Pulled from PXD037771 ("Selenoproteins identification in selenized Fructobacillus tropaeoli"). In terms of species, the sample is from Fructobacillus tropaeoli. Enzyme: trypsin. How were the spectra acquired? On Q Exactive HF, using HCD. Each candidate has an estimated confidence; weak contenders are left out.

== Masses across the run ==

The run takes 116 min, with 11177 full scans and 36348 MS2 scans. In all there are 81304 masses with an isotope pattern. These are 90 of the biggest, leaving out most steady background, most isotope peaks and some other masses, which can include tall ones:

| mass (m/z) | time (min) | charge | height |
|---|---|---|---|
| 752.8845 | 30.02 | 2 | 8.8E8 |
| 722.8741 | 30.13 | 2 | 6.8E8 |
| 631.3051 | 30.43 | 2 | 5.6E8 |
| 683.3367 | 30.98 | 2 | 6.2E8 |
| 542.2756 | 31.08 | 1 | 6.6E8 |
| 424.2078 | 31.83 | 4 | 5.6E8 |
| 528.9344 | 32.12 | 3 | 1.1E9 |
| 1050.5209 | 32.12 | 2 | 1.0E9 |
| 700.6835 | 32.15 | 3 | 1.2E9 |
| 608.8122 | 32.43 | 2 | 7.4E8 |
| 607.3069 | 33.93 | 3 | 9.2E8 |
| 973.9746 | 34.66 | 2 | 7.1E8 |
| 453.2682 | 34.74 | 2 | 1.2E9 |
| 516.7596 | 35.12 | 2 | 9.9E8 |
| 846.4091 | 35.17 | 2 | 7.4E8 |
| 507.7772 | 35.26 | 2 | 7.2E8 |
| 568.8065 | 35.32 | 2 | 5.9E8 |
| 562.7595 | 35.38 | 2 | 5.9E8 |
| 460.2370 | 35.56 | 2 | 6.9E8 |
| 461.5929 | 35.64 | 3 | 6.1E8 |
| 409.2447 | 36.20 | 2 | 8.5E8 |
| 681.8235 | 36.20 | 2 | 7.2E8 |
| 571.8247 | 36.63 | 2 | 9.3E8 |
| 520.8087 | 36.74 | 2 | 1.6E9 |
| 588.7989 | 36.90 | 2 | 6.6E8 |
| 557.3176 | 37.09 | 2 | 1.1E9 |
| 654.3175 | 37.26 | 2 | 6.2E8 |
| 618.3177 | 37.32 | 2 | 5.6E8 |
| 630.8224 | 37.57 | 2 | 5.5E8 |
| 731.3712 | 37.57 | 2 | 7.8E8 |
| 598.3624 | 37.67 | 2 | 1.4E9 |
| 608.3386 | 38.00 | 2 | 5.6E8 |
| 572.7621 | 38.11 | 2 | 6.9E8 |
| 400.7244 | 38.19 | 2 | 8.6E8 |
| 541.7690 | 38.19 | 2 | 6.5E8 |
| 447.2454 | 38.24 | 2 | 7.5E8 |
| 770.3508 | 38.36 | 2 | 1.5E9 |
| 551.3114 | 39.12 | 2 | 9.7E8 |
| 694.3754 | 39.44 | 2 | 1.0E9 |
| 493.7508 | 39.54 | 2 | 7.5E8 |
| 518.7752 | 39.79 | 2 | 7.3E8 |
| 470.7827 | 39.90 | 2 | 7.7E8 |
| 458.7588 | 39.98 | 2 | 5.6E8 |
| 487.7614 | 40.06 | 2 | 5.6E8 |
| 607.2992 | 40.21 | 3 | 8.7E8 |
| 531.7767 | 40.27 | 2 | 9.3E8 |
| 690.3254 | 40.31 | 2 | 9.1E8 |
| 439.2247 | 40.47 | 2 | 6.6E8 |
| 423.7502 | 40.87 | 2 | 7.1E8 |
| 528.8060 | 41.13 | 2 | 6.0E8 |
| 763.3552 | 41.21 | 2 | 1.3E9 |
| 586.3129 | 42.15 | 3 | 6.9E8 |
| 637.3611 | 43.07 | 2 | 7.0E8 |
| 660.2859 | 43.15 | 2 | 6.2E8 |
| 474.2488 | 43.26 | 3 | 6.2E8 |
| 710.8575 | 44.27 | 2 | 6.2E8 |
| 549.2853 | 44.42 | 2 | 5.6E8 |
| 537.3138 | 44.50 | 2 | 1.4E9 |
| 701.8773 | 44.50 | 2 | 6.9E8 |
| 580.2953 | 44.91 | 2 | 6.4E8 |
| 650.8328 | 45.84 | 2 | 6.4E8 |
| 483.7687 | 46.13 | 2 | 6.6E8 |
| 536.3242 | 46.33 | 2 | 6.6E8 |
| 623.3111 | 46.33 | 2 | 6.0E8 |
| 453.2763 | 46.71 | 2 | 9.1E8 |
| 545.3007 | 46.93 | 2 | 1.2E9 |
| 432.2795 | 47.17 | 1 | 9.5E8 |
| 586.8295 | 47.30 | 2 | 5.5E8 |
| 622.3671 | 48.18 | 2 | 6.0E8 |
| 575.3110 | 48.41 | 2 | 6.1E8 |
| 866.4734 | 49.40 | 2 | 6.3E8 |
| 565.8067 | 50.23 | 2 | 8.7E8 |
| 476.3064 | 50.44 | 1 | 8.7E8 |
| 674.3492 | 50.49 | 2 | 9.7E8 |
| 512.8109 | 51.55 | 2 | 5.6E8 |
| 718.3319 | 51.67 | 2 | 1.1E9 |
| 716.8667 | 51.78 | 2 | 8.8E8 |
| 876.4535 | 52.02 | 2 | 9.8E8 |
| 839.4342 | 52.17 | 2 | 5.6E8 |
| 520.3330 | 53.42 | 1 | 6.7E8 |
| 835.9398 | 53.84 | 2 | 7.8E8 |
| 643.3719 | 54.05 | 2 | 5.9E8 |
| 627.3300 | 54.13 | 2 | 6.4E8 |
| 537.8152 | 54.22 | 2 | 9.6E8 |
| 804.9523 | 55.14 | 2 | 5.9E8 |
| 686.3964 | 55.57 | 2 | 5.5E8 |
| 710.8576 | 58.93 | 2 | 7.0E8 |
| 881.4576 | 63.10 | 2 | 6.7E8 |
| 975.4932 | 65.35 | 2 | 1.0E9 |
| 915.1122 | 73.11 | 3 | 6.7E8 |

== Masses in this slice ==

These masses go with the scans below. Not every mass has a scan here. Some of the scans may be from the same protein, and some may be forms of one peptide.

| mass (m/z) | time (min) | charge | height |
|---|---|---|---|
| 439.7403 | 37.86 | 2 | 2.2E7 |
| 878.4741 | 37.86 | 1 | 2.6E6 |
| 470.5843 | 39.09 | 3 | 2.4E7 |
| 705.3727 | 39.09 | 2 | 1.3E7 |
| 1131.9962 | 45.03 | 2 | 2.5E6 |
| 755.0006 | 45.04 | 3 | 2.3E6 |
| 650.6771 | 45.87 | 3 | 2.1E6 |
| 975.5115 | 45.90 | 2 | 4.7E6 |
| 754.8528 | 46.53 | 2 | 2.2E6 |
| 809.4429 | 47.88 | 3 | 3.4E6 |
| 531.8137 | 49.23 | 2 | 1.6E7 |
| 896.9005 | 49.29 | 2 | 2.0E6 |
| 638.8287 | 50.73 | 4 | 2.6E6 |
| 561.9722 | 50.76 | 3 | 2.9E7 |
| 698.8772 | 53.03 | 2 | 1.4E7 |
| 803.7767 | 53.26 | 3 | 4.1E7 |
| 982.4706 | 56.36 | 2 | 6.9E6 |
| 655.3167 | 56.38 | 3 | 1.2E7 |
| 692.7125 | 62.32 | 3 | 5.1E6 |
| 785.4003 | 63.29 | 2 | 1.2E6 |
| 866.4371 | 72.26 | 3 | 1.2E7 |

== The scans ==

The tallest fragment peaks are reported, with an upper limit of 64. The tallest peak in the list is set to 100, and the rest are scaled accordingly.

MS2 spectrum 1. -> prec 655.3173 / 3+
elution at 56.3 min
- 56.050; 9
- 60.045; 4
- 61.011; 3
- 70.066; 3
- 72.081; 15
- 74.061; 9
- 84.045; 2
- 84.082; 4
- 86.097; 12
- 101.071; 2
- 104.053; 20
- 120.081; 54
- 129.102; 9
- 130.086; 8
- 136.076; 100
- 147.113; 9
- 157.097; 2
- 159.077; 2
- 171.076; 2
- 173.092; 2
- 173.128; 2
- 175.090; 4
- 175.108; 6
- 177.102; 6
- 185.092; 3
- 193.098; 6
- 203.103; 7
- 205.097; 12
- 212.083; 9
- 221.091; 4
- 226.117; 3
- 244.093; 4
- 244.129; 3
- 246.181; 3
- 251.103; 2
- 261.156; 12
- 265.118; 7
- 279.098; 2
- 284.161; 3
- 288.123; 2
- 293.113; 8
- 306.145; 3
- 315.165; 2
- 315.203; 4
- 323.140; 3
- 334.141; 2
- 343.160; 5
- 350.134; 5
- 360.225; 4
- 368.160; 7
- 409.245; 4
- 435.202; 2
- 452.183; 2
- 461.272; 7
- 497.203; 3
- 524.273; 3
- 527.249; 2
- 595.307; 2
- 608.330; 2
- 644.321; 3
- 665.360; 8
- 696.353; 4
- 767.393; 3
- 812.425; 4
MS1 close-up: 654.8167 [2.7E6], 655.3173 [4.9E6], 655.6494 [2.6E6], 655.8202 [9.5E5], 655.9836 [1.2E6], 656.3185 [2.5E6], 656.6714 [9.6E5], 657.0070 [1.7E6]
Best match: TTVDQVYTSAMATADYVK 0.99
Interpreted peaks:
m/z 60.045: imm(S)
m/z 72.081: imm(V)
m/z 74.061: y1^2
m/z 84.045: imm(Q-17)
m/z 84.082: imm(K-17)
m/z 101.071: imm(Q)
m/z 104.053: imm(M)
m/z 129.102: y1-18
m/z 130.086: y1-17
m/z 136.076: imm(Y)
m/z 147.113: y1
m/z 159.077: int. SA
m/z 173.092: int. AT
m/z 175.108: a2
m/z 185.092: b2-18
m/z 203.103: b2
m/z 226.117: int. ATA-18
m/z 244.093: int. DQ
m/z 244.129: int. ATA
m/z 246.181: y2
m/z 251.103: int. DY-28
m/z 265.118: int. YT
m/z 279.098: int. DY
m/z 284.161: b3-18
m/z 343.160: int. VDQ
m/z 350.134: int. ADY
m/z 409.245: y3
m/z 524.273: y4
m/z 527.249: b5-18
m/z 595.307: y5
m/z 644.321: b6
m/z 696.353: y6
m/z 767.393: y7

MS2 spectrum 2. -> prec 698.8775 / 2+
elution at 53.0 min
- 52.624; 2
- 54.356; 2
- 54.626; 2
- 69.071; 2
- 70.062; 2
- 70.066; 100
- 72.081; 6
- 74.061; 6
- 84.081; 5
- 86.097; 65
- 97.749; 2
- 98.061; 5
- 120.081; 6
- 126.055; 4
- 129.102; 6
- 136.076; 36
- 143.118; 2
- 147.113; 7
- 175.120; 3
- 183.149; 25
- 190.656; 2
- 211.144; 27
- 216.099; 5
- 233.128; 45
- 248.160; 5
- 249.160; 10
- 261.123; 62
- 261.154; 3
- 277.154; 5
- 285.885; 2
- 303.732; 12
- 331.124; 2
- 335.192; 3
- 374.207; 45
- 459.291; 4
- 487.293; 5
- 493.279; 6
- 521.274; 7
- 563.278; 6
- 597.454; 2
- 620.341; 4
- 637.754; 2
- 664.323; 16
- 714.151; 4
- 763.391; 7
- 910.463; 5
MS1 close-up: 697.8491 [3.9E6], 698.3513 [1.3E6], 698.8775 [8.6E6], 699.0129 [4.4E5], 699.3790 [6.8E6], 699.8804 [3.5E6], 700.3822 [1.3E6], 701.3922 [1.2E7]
Best match: IPYLFVTNNSTK 0.99
Interpreted peaks:
m/z 70.066: imm(P)
m/z 72.081: imm(V)
m/z 74.061: imm(T)
m/z 84.081: imm(K-17)
m/z 86.097: imm(L/I)
m/z 120.081: imm(F)
m/z 129.102: y1-18
m/z 136.076: imm(Y)
m/z 147.113: y1
m/z 183.149: a2
m/z 211.144: b2
m/z 216.099: int. TN
m/z 233.128: int. PY-28
m/z 248.160: y2
m/z 249.160: int. YL-28
m/z 261.123: int. PY
m/z 277.154: int. YL
m/z 335.192: y3
m/z 374.207: b3
m/z 487.293: b4
m/z 521.274: int. PYLF
m/z 563.278: y5
m/z 620.341: int. PYLFV
m/z 664.323: y6
m/z 763.391: y7
m/z 910.463: y8

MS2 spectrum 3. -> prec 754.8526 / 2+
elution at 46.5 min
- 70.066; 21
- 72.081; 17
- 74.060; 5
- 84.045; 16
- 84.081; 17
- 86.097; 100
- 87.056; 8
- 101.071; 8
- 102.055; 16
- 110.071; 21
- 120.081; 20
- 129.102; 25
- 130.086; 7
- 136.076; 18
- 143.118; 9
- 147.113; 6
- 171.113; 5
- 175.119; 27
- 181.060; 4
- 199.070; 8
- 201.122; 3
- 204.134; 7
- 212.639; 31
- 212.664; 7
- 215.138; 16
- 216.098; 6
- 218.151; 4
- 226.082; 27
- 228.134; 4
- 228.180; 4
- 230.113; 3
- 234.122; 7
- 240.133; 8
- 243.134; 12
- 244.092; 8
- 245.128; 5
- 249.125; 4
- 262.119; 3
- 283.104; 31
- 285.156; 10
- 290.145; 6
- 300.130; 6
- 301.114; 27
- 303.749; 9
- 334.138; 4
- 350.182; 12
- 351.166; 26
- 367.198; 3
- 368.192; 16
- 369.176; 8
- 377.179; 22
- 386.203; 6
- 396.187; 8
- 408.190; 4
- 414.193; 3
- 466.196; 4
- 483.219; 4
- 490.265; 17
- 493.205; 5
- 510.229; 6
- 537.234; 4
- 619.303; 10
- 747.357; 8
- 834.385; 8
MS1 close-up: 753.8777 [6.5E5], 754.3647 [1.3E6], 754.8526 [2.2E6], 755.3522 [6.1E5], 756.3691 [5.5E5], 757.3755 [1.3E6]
Best match: ENGLNFSQELSDR 0.99
Interpreted peaks:
m/z 84.045: imm(E-18)
m/z 86.097: imm(L/I)
m/z 87.056: imm(N)
m/z 101.071: imm(Q)
m/z 102.055: a1
m/z 120.081: imm(F)
m/z 143.118: int. GL-28
m/z 171.113: int. GL
m/z 175.119: y1
m/z 201.122: int. LS
m/z 215.138: int. EL-28
m/z 216.098: a2
m/z 226.082: b2-18
m/z 228.134: int. LN
m/z 234.122: int. NF-28
m/z 243.134: int. EL
m/z 244.092: b2
m/z 262.119: int. NF
m/z 283.104: b3-18
m/z 285.156: int. NGL
m/z 290.145: y2
m/z 301.114: b3
m/z 377.179: y3
m/z 386.203: a4
m/z 396.187: b4-18
m/z 414.193: b4
m/z 490.265: y4
m/z 510.229: b5-18
m/z 619.303: y5
m/z 747.357: y6
m/z 834.385: y7

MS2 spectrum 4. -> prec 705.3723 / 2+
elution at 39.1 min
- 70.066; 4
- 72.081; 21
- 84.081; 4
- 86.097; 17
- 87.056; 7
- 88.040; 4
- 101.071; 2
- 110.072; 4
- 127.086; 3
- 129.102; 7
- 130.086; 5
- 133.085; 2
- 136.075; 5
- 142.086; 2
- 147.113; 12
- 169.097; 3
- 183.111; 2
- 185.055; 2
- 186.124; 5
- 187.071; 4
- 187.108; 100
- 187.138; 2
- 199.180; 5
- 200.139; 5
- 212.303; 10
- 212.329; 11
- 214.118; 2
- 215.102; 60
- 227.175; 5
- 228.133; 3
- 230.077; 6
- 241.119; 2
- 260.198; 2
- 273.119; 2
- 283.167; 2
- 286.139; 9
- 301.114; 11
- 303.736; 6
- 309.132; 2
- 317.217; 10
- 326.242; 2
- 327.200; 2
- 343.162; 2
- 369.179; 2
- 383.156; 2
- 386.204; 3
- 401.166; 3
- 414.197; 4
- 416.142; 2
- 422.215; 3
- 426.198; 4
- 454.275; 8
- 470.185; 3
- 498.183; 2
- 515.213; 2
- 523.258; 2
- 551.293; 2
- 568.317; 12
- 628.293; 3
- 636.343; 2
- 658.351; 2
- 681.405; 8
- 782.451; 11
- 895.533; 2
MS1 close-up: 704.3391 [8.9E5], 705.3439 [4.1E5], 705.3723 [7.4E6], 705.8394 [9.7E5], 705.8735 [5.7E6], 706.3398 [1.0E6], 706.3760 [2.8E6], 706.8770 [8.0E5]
Best match: DVADNLTINHGIK 0.99
Interpreted peaks:
m/z 72.081: imm(V)
m/z 84.081: imm(K-17)
m/z 86.097: imm(L/I)
m/z 87.056: imm(N)
m/z 88.040: a1
m/z 110.072: imm(H)
m/z 129.102: y1-18
m/z 130.086: y1-17
m/z 147.113: y1
m/z 187.071: int. AD
m/z 187.108: a2
m/z 200.139: int. NL-28
m/z 215.102: b2
m/z 228.133: int. NL
m/z 230.077: int. DN
m/z 260.198: y2
m/z 286.139: b3
m/z 301.114: int. ADN
m/z 309.132: int. NHG
m/z 317.217: y3
m/z 343.162: int. DNL
m/z 383.156: b4-18
m/z 401.166: b4
m/z 414.197: int. ADNL
m/z 422.215: int. INHG
m/z 454.275: y4
m/z 498.183: b5-17
m/z 515.213: b5
m/z 551.293: y5-17
m/z 568.317: y5
m/z 628.293: b6
m/z 681.405: y6
m/z 782.451: y7
m/z 895.533: y8

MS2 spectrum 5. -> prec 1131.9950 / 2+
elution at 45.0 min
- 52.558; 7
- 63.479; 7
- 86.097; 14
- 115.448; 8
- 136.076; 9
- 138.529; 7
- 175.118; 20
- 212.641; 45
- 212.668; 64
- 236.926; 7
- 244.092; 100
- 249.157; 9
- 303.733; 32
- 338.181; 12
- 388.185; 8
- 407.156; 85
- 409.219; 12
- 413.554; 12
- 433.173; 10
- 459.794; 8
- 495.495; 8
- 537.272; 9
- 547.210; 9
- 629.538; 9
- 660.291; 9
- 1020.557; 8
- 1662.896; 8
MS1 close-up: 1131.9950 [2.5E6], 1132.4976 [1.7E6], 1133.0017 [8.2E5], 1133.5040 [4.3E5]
Best match: DQYLASAANDTSNPYDQAYR 0.90
Interpreted peaks:
m/z 86.097: imm(L/I)
m/z 136.076: imm(Y)
m/z 175.118: y1
m/z 244.092: b2
m/z 338.181: y2
m/z 407.156: b3
m/z 409.219: y3
m/z 537.272: y4
m/z 660.291: b6-18

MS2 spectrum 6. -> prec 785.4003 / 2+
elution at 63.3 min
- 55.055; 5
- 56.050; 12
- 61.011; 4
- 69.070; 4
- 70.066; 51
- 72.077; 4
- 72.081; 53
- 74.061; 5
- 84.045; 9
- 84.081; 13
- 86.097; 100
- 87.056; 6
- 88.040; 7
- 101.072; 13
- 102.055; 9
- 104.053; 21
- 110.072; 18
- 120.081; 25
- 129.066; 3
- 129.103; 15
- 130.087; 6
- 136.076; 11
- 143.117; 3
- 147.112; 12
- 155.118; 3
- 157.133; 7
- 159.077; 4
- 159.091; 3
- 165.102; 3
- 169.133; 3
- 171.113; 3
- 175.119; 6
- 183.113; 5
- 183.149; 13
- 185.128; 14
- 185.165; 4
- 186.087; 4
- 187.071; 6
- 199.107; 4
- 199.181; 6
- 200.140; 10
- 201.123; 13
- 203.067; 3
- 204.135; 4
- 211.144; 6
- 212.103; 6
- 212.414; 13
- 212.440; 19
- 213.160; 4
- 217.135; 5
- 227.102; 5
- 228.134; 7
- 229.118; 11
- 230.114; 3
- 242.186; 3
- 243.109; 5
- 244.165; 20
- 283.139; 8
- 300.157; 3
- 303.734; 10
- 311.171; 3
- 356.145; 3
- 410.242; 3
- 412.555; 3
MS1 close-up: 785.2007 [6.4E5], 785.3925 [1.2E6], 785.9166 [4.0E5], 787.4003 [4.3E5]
Best match: no reliable match

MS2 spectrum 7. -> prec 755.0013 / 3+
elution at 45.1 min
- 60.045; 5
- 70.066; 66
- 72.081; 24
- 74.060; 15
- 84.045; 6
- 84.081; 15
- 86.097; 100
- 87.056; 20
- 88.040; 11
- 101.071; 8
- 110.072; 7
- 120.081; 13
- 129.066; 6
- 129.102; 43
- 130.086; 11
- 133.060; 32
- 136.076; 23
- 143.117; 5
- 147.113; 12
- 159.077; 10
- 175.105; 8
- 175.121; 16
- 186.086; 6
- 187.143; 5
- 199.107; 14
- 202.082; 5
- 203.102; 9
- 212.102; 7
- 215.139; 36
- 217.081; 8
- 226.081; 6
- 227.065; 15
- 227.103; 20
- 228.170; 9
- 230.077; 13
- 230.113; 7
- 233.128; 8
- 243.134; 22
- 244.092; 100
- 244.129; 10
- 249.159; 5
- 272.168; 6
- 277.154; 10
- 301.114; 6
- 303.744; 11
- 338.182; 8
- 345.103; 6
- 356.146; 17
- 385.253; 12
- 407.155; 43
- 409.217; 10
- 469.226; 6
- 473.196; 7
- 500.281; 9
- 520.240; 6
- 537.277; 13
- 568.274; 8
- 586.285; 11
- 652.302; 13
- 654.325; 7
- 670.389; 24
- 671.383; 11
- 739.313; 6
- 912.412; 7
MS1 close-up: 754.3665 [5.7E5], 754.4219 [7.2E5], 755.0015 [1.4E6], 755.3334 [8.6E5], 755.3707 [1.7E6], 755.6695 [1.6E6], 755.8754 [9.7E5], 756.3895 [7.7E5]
Same neutral mass as scan 5, in a different charge state and at about the same time. The peaks in common include scan 5's b2, b3, y1, y2, y3 and y4.
Best match: DQYLASAANDTSNPYDQAYR 0.90
Interpreted peaks:
m/z 60.045: imm(S)
m/z 70.066: imm(P)
m/z 74.060: imm(T)
m/z 84.045: imm(Q-17)
m/z 86.097: imm(L/I)
m/z 87.056: imm(N)
m/z 88.040: a1
m/z 101.071: imm(Q)
m/z 136.076: imm(Y)
m/z 159.077: int. AS
m/z 175.121: y1
m/z 186.086: int. AN
m/z 202.082: int. SN
m/z 212.102: int. NP
m/z 217.081: int. DT
m/z 226.081: b2-18
m/z 227.065: b2-17
m/z 230.077: int. ND
m/z 230.113: int. ASA
m/z 244.092: b2
m/z 249.159: int. YL-28
m/z 277.154: int. YL
m/z 301.114: int. AND
m/z 338.182: y2
m/z 407.155: b3
m/z 409.217: y3
m/z 520.240: b4
m/z 537.277: y4
m/z 652.302: y5
m/z 912.412: y7

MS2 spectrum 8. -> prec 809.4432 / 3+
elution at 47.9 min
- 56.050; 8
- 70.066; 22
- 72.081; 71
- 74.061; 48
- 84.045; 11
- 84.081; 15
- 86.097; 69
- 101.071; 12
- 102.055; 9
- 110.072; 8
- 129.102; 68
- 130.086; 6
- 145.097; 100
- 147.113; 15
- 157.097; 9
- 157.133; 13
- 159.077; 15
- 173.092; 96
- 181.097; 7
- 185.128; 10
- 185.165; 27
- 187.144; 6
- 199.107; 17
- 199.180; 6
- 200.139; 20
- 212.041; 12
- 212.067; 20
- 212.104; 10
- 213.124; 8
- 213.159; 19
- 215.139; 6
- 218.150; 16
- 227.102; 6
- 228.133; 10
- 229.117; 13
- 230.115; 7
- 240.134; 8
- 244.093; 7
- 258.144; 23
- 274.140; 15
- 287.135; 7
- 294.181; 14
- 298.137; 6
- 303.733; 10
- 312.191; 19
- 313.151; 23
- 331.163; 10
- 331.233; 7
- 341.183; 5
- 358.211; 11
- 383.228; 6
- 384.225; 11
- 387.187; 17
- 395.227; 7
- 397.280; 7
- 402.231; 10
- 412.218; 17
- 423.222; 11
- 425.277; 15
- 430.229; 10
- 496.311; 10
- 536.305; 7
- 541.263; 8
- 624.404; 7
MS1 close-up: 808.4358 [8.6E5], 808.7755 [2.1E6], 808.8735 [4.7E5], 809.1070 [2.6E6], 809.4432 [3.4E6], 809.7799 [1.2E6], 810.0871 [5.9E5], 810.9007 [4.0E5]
Best match: TATGVEPTIIAKPEAPIM[+15.9949]EGALAK at M+2 0.80
Interpreted peaks:
m/z 70.066: imm(P)
m/z 72.081: imm(V)
m/z 74.061: y1^2
m/z 84.045: imm(E-18)
m/z 84.081: imm(K-17)
m/z 86.097: imm(L/I)
m/z 102.055: imm(E)
m/z 129.102: y1-18
m/z 130.086: y1-17
m/z 145.097: a2
m/z 147.113: y1
m/z 157.097: int. GV
m/z 157.133: int. IA-28
m/z 159.077: int. TG
m/z 173.092: b2
m/z 181.097: int. PT-18
m/z 185.128: int. IA
m/z 187.144: int. TI-28
m/z 199.107: int. PT
m/z 200.139: y2-18
m/z 212.104: int. ATG-18
m/z 215.139: int. TI
m/z 218.150: y2
m/z 227.102: int. EP
m/z 229.117: int. VE
m/z 230.115: int. ATG
m/z 240.134: int. TGV-18
m/z 258.144: int. TGV
m/z 274.140: b3
m/z 294.181: int. PTI-18
m/z 298.137: int. PEA
m/z 312.191: int. PTI
m/z 313.151: b4-18
m/z 331.163: b4
m/z 331.233: y3
m/z 387.187: int. TGVE
m/z 412.218: b5-18
m/z 425.277: int. PTII
m/z 430.229: b5
m/z 496.311: int. PTIIA
m/z 541.263: b6-18
m/z 624.404: int. PTIIAK

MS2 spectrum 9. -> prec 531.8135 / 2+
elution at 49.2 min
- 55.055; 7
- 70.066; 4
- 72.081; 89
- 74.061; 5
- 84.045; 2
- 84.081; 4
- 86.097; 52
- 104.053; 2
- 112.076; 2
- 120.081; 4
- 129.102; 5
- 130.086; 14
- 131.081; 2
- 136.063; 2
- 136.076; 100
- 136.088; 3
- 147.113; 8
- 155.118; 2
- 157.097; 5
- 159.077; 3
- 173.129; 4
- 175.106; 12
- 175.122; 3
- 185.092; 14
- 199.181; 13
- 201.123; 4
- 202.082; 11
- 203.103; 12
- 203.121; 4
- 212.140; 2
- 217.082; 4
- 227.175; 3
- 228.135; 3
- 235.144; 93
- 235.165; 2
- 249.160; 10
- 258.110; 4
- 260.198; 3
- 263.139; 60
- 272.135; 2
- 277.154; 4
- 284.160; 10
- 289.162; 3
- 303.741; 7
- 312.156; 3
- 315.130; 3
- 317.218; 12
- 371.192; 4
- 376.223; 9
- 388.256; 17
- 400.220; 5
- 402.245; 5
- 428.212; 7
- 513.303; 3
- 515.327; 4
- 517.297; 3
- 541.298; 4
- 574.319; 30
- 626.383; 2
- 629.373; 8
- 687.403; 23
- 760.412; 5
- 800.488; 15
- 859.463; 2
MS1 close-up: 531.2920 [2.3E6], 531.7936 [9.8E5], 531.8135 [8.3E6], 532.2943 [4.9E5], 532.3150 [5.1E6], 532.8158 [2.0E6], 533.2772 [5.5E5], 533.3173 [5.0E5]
Best match: VYLIGEAGLK 0.99
Interpreted peaks:
m/z 72.081: imm(V)
m/z 84.045: imm(E-18)
m/z 84.081: imm(K-17)
m/z 86.097: imm(L/I)
m/z 129.102: y1-18
m/z 130.086: y1-17
m/z 136.076: imm(Y)
m/z 147.113: y1
m/z 199.181: int. LI-28
m/z 227.175: int. LI
m/z 235.144: a2
m/z 249.160: int. YL-28
m/z 258.110: int. GEA
m/z 260.198: y2
m/z 263.139: b2
m/z 277.154: int. YL
m/z 315.130: int. GEAG
m/z 317.218: y3
m/z 371.192: int. IGEA
m/z 376.223: b3
m/z 388.256: y4
m/z 517.297: y5
m/z 574.319: y6
m/z 687.403: y7
m/z 800.488: y8
Probable second peptide in the scan: TTVMNLLNR, charge 2, m/z 531.29; its peaks: b2 203.103, y2 289.162, y3 402.245, y4 515.327, y5 629.373, y6 760.412

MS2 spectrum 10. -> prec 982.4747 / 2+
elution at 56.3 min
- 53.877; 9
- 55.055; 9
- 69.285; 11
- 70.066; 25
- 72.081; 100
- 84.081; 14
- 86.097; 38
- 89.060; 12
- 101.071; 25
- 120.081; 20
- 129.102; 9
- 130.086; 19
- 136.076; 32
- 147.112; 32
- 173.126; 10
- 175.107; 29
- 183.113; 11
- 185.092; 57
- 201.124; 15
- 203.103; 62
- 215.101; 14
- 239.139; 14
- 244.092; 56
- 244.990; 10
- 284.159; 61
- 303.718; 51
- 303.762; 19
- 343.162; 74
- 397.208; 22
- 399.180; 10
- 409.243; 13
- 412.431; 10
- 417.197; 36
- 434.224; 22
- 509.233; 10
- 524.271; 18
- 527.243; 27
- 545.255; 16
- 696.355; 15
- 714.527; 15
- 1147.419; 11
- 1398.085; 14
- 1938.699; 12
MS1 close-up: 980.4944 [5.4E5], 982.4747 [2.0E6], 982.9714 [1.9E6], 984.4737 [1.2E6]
Same neutral mass as scan 1, at another charge and at about the same time. Shared peaks include scan 1's b2, y1, y3, y4 and y6.
Best match: TTVDQVYTSAMATADYVK 0.90
Interpreted peaks:
m/z 72.081: imm(V)
m/z 84.081: imm(K-17)
m/z 101.071: imm(Q)
m/z 129.102: y1-18
m/z 130.086: y1-17
m/z 136.076: imm(Y)
m/z 147.112: y1
m/z 173.126: int. TV-28
m/z 175.107: a2
m/z 183.113: int. TV-18
m/z 185.092: b2-18
m/z 201.124: int. TV
m/z 203.103: b2
m/z 215.101: int. VD
m/z 244.092: int. DQ
m/z 284.159: b3-18
m/z 343.162: int. VDQ
m/z 409.243: y3
m/z 417.197: b4
m/z 524.271: y4
m/z 527.243: b5-18
m/z 545.255: b5
m/z 696.355: y6

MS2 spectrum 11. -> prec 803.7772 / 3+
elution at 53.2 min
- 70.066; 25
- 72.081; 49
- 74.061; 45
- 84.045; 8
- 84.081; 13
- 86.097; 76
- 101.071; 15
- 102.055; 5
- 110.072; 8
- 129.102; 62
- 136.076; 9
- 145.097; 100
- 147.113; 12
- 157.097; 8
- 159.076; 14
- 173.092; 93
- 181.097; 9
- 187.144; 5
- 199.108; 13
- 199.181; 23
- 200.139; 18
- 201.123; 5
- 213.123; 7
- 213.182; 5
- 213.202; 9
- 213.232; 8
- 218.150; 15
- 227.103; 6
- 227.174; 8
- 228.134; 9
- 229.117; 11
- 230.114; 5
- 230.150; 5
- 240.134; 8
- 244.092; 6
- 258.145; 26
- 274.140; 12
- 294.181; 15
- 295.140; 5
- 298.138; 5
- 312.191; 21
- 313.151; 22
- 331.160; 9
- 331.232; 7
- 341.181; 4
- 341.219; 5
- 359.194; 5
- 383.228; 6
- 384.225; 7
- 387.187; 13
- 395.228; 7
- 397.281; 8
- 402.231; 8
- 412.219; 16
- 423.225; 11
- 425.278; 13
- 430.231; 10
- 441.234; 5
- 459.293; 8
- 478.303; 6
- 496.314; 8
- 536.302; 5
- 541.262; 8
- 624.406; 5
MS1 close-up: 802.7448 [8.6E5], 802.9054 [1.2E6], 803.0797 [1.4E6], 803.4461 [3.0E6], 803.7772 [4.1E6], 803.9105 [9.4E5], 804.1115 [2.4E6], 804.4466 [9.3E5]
Best match: TATGVEPTIIAKPEAPIMEGALAK at M+1 0.80
Interpreted peaks:
m/z 70.066: imm(P)
m/z 72.081: imm(V)
m/z 74.061: y1^2
m/z 84.045: imm(E-18)
m/z 84.081: imm(K-17)
m/z 86.097: imm(L/I)
m/z 102.055: imm(E)
m/z 129.102: y1-18
m/z 145.097: a2
m/z 147.113: y1
m/z 157.097: int. GV
m/z 159.076: int. TG
m/z 173.092: b2
m/z 181.097: int. PT-18
m/z 199.108: int. PT
m/z 199.181: int. II-28
m/z 200.139: y2-18
m/z 201.123: y2-17
m/z 218.150: y2
m/z 227.103: int. EP
m/z 227.174: int. II
m/z 229.117: int. VE
m/z 230.114: int. ATG
m/z 230.150: y5^2
m/z 240.134: int. TGV-18
m/z 258.145: int. TGV
m/z 274.140: b3
m/z 294.181: int. PTI-18
m/z 298.138: int. PEA
m/z 312.191: int. PTI
m/z 313.151: b4-18
m/z 331.160: b4
m/z 331.232: y3
m/z 387.187: int. TGVE
m/z 412.219: b5-18
m/z 425.278: int. PTII
m/z 430.231: b5
m/z 441.234: int. EPTI
m/z 459.293: y5
m/z 496.314: int. PTIIA
m/z 541.262: b6-18
m/z 624.406: int. PTIIAK

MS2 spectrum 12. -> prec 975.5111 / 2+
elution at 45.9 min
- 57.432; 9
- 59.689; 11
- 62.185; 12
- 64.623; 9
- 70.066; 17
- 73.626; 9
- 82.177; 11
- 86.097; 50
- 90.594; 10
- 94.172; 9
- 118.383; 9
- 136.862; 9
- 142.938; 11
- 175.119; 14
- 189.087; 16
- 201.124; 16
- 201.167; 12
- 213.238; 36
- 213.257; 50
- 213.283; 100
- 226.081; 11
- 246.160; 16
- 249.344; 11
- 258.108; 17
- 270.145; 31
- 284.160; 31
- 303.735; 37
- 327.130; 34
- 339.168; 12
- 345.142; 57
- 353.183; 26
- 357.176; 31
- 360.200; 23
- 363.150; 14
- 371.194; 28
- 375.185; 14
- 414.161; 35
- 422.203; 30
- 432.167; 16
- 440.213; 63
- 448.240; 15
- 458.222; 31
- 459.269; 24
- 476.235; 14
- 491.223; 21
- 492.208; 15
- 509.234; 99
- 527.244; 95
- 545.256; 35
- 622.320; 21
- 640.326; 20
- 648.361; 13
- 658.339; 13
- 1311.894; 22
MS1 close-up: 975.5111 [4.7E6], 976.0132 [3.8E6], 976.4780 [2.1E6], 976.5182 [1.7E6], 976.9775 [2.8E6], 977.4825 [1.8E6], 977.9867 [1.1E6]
Best match: TSSSISIPTSQTTSIVNAR 0.90
Interpreted peaks:
m/z 70.066: imm(P)
m/z 86.097: imm(L/I)
m/z 175.119: y1
m/z 189.087: b2
m/z 246.160: y2
m/z 258.108: b3-18
m/z 345.142: b4-18
m/z 360.200: y3
m/z 363.150: b4
m/z 375.185: int. SSSI
m/z 448.240: a5
m/z 458.222: b5-18
m/z 459.269: y4
m/z 476.235: b5
m/z 545.256: b6-18
m/z 658.339: b7-18

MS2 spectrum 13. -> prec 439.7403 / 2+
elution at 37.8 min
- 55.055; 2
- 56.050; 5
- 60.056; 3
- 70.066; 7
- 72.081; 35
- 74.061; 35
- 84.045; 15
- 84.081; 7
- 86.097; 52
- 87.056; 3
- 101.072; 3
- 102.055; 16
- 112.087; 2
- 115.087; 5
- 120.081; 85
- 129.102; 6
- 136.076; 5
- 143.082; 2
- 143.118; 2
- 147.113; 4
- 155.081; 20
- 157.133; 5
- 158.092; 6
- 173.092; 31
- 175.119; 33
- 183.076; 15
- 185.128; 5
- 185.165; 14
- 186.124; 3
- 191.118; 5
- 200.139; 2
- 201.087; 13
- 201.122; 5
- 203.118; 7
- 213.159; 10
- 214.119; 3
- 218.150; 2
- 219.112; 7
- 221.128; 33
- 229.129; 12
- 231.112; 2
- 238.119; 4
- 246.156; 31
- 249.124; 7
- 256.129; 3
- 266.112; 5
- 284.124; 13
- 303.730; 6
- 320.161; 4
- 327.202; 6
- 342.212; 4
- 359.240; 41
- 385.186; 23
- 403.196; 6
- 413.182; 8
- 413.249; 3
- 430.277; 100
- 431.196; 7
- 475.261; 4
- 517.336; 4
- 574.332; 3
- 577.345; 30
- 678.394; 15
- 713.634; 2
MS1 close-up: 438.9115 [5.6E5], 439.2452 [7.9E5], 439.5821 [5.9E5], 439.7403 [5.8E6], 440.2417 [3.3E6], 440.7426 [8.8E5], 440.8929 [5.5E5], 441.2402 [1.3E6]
Best match: EATFAIAR 0.99
Interpreted peaks:
m/z 74.061: imm(T)
m/z 84.045: imm(E-18)
m/z 86.097: imm(L/I)
m/z 102.055: a1
m/z 112.087: imm(R-17)
m/z 120.081: imm(F)
m/z 157.133: int. AI-28
m/z 158.092: y1-17
m/z 173.092: a2
m/z 175.119: y1
m/z 183.076: b2-18
m/z 185.128: int. AI
m/z 191.118: int. FA-28
m/z 201.087: b2
m/z 219.112: int. FA
m/z 221.128: int. TF-28
m/z 229.129: y2-17
m/z 231.112: int. TF-18
m/z 246.156: y2
m/z 249.124: int. TF
m/z 284.124: b3-18
m/z 320.161: int. ATF
m/z 342.212: y3-17
m/z 359.240: y3
m/z 413.249: y4-17
m/z 430.277: y4
m/z 431.196: b4-18
m/z 577.345: y5
m/z 678.394: y6

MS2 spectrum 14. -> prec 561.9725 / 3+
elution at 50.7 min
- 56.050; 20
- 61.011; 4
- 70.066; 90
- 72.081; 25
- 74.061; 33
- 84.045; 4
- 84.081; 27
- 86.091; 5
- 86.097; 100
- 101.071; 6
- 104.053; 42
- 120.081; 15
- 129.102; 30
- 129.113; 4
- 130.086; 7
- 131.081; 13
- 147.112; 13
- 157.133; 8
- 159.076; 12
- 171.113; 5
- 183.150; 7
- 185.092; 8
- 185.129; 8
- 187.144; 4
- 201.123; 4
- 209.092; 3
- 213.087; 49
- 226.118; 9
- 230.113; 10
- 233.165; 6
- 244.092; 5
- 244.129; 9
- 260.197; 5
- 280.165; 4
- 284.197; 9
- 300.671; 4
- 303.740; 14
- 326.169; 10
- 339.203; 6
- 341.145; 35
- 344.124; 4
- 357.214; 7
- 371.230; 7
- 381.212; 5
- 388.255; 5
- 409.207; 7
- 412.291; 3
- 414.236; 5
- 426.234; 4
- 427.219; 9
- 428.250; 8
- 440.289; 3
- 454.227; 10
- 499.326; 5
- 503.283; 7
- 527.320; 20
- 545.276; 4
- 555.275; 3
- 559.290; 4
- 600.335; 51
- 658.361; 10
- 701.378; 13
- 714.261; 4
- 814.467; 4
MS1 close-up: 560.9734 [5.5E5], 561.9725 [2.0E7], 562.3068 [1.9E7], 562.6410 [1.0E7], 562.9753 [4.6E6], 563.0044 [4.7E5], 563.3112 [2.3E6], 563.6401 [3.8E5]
Best match: not identified

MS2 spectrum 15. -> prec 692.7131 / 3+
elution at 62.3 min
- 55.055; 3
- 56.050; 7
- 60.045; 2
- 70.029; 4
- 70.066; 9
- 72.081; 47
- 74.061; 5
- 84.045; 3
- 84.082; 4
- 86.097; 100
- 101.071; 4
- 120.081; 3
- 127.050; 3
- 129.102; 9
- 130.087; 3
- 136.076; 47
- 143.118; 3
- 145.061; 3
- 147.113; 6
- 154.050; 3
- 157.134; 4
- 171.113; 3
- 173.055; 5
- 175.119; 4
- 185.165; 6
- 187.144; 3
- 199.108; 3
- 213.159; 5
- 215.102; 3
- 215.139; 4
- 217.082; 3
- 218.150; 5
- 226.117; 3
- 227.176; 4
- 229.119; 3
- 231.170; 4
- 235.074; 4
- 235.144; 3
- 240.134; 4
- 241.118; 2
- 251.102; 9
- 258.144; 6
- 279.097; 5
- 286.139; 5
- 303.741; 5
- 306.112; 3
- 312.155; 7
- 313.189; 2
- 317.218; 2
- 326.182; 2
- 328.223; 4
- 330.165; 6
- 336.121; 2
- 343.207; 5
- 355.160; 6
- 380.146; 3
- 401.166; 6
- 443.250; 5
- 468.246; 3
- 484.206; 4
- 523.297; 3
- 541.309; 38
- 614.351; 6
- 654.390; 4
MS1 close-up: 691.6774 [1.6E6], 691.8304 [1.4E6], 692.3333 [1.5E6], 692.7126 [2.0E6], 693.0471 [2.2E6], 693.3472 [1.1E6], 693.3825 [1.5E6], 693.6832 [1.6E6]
Best match: N[+0.9840]GLDTLLVYTGVSKPAEVAK 0.25
Interpreted peaks:
m/z 60.045: imm(S)
m/z 70.066: imm(P)
m/z 72.081: imm(V)
m/z 74.061: y1^2
m/z 84.045: imm(E-18)
m/z 84.082: imm(K-17)
m/z 86.097: imm(L/I)
m/z 129.102: y1-18
m/z 130.087: y1-17
m/z 136.076: imm(Y)
m/z 143.118: int. GL-28
m/z 145.061: a2
m/z 147.113: y1
m/z 171.113: int. GL
m/z 173.055: b2
m/z 185.165: int. LV-28
m/z 187.144: int. TL-28
m/z 213.159: int. LV
m/z 215.139: int. TL
m/z 217.082: int. DT
m/z 218.150: y2
m/z 227.176: int. LL
m/z 229.119: int. LD
m/z 258.144: a3
m/z 286.139: b3
m/z 312.155: int. LDT-18
m/z 313.189: int. SKP
m/z 317.218: y3
m/z 328.223: int. TLL
m/z 330.165: int. LDT
m/z 401.166: b4
m/z 443.250: int. LDTL
m/z 468.246: int. PAEVA
m/z 484.206: b5-18
m/z 614.351: y6

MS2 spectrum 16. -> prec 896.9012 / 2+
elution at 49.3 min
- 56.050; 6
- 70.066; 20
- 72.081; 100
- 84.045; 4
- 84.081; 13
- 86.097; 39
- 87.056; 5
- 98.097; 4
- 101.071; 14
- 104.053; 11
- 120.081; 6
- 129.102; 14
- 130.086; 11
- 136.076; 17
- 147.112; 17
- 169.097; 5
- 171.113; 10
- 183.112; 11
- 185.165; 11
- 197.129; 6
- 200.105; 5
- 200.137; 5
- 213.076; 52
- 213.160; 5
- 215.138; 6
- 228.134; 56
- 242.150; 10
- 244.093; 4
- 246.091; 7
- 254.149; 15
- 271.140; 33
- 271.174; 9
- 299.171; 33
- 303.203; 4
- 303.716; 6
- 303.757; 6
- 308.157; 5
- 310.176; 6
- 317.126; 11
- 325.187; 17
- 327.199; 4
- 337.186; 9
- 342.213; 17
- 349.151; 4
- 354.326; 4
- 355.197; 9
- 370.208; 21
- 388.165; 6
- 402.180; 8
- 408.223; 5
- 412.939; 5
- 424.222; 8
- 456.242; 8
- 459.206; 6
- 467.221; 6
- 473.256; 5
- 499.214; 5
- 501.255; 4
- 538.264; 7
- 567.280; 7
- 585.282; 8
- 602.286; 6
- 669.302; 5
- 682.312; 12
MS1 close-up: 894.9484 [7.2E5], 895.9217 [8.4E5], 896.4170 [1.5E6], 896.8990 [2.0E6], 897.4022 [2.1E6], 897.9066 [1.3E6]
Best match: GAVAAMNAYFDGSNNYK 0.99
Interpreted peaks:
m/z 72.081: imm(V)
m/z 84.081: imm(K-17)
m/z 87.056: imm(N)
m/z 101.071: a2
m/z 104.053: imm(M)
m/z 120.081: imm(F)
m/z 129.102: y1-18
m/z 130.086: y1-17
m/z 136.076: imm(Y)
m/z 147.112: y1
m/z 171.113: int. AV
m/z 200.137: a3
m/z 228.134: b3
m/z 242.150: int. AVA
m/z 246.091: int. MN
m/z 271.174: a4
m/z 299.171: b4
m/z 310.176: y2
m/z 317.126: int. AMN
m/z 342.213: a5
m/z 349.151: int. NAY
m/z 370.208: b5
m/z 388.165: int. AAMN
m/z 424.222: y3
m/z 473.256: a6
m/z 501.255: b6
m/z 538.264: y4
m/z 669.302: b8-17
m/z 682.312: y6

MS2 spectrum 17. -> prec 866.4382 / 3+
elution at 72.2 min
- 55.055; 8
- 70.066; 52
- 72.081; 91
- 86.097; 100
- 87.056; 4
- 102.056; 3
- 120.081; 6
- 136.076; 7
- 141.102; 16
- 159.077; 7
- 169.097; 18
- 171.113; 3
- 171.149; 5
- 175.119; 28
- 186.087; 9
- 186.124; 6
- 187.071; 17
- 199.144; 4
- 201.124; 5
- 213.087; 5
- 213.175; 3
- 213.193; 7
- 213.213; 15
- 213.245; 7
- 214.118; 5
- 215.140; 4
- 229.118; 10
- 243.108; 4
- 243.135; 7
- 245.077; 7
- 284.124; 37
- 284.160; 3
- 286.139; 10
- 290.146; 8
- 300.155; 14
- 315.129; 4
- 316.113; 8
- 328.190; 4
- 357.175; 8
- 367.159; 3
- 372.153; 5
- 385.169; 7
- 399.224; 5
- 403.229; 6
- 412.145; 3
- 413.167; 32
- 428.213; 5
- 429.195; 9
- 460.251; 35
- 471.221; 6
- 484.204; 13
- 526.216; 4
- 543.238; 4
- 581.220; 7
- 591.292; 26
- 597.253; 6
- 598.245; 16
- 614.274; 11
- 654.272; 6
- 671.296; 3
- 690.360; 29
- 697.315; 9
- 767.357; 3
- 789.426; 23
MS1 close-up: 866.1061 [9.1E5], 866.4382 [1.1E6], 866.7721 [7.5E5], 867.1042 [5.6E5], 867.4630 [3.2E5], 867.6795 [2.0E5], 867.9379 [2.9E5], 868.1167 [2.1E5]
Best match: DALENAGIDLVPADEANVVVMGLDR at M+1 0.98
Interpreted peaks:
m/z 70.066: imm(P)
m/z 72.081: imm(V)
m/z 86.097: imm(L/I)
m/z 87.056: imm(N)
m/z 102.056: imm(E)
m/z 141.102: int. PA-28
m/z 159.077: a2
m/z 169.097: int. PA
m/z 171.113: int. GI
m/z 171.149: int. VV-28
m/z 175.119: y1
m/z 186.087: int. NA
m/z 186.124: int. NV-28
m/z 187.071: b2
m/z 199.144: int. VV
m/z 201.124: int. ID-28
m/z 214.118: int. NV
m/z 215.140: int. LE-28
m/z 229.118: int. ID
m/z 243.108: int. NAG
m/z 243.135: int. LE
m/z 245.077: int. DE
m/z 284.124: int. PAD
m/z 286.139: int. GID
m/z 290.146: y2
m/z 300.155: b3
m/z 315.129: int. ENA
m/z 316.113: int. ADE
m/z 357.175: int. LEN
m/z 372.153: int. ENAG
m/z 399.224: int. GIDL
m/z 403.229: y3
m/z 413.167: int. PADE
m/z 428.213: int. ALEN
m/z 429.195: b4
m/z 460.251: y4
m/z 484.204: int. PADEA
m/z 526.216: b5-17
m/z 543.238: b5
m/z 591.292: y5
m/z 597.253: b6-17
m/z 598.245: int. PADEAN
m/z 614.274: b6
m/z 654.272: b7-17
m/z 671.296: b7
m/z 690.360: y6
m/z 767.357: b8-17
m/z 789.426: y7

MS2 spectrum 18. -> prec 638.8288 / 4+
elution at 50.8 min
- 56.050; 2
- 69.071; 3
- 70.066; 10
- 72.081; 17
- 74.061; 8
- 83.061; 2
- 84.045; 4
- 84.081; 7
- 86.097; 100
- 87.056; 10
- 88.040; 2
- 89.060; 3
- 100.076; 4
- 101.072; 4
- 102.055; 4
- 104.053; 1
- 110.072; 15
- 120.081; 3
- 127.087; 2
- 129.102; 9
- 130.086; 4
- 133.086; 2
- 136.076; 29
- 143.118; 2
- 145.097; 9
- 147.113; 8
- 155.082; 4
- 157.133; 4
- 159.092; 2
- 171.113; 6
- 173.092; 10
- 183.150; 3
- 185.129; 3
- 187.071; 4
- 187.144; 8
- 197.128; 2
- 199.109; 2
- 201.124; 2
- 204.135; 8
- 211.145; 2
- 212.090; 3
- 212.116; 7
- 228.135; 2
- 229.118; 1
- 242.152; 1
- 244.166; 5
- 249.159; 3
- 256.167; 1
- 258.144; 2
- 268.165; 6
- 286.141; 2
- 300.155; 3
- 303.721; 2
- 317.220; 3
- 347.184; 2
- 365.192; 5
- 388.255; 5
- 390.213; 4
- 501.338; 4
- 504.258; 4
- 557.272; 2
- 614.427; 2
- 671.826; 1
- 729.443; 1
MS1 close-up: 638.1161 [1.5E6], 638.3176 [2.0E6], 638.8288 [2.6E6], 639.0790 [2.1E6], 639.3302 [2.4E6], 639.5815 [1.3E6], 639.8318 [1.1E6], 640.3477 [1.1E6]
Best match: LNHPDRPVMVGDNYNTDILAGIK 0.90
Interpreted peaks:
m/z 70.066: imm(P)
m/z 72.081: imm(V)
m/z 74.061: y1^2
m/z 84.081: imm(K-17)
m/z 86.097: imm(L/I)
m/z 87.056: imm(N)
m/z 88.040: imm(D)
m/z 104.053: imm(M)
m/z 110.072: imm(H)
m/z 129.102: y1-18
m/z 130.086: y1-17
m/z 136.076: imm(Y)
m/z 143.118: int. GI-28
m/z 147.113: y1
m/z 157.133: int. LA-28
m/z 171.113: int. GI
m/z 185.129: int. LA
m/z 197.128: int. PV
m/z 201.124: int. DI-28
m/z 228.135: b2
m/z 229.118: int. DI
m/z 242.152: int. LAG
m/z 317.220: y3
m/z 347.184: b3-18
m/z 365.192: b3
m/z 388.255: y4
m/z 501.338: y5
m/z 614.427: y6
m/z 729.443: y7

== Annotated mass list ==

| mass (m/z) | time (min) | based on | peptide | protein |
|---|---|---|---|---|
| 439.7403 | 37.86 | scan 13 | EATFAIAR | Acid sugar phosphatase (A0A3F3HGW2) |
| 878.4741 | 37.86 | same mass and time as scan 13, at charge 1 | EATFAIAR | Acid sugar phosphatase (A0A3F3HGW2) |
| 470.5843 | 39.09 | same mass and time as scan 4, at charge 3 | DVADNLTINHGIK | Acid sugar phosphatase (A0A3F3HGW2) |
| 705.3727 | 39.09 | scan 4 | DVADNLTINHGIK | Acid sugar phosphatase (A0A3F3HGW2) |
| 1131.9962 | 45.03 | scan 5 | DQYLASAANDTSNPYDQAYR | Uncharacterized protein (A0A3F3HI13) |
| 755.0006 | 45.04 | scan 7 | DQYLASAANDTSNPYDQAYR | Uncharacterized protein (A0A3F3HI13) |
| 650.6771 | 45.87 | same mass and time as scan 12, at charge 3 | TSSSISIPTSQTTSIVNAR | Uncharacterized protein (A0A3F3HI13) |
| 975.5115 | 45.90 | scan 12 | TSSSISIPTSQTTSIVNAR | Uncharacterized protein (A0A3F3HI13) |
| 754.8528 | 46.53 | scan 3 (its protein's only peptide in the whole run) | ENGLNFSQELSDR | Antitoxin component HicB of the HicAB toxin-antitoxin system (HicB) (A0ABM9MZ66) (rests on one peptide) |
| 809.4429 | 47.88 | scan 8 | TATGVEPTIIAKPEAPIM[+15.9949]EGALAK at M+2 (uncertain) | Acid sugar phosphatase (A0A3F3HGW2), if the peptide is right |
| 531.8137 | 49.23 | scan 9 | VYLIGEAGLK | Acid sugar phosphatase (A0A3F3HGW2) |
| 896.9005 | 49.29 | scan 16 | GAVAAMNAYFDGSNNYK | Uncharacterized protein (A0A3F3HI13) |
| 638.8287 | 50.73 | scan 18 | LNHPDRPVMVGDNYNTDILAGIK | Acid sugar phosphatase (A0A3F3HGW2) |
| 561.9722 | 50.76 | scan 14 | unassigned | - |
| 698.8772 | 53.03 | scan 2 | IPYLFVTNNSTK | Acid sugar phosphatase (A0A3F3HGW2) |
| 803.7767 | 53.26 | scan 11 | TATGVEPTIIAKPEAPIMEGALAK at M+1 (uncertain) | Acid sugar phosphatase (A0A3F3HGW2), if the peptide is right |
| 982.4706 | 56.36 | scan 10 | TTVDQVYTSAMATADYVK | Acid sugar phosphatase (A0A3F3HGW2) |
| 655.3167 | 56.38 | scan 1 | TTVDQVYTSAMATADYVK | Acid sugar phosphatase (A0A3F3HGW2) |
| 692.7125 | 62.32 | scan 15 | N[+0.9840]GLDTLLVYTGVSKPAEVAK (only a guess) | Acid sugar phosphatase (A0A3F3HGW2), if the peptide is right |
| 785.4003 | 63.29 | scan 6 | unassigned | - |
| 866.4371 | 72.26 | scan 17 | DALENAGIDLVPADEANVVVMGLDR at M+1 | Acid sugar phosphatase (A0A3F3HGW2) |

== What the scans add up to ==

- Scans 1, 2, 4, 9, 10, 13, 17 and 18: 7 peptides of Acid sugar phosphatase (FTRO_0100020, A0A3F3HGW2). These scans cover residues 37-48, 52-82, 91-125, 134-141 and 197-219 of its 257 residues. Scans 8, 11 and 15 may belong here too.
- Scans 5, 7, 12 and 16: 3 peptides of Uncharacterized protein (FTRO_0100270, A0A3F3HI13). These scans cover residues 123-141 and 188-224 of its 502 residues.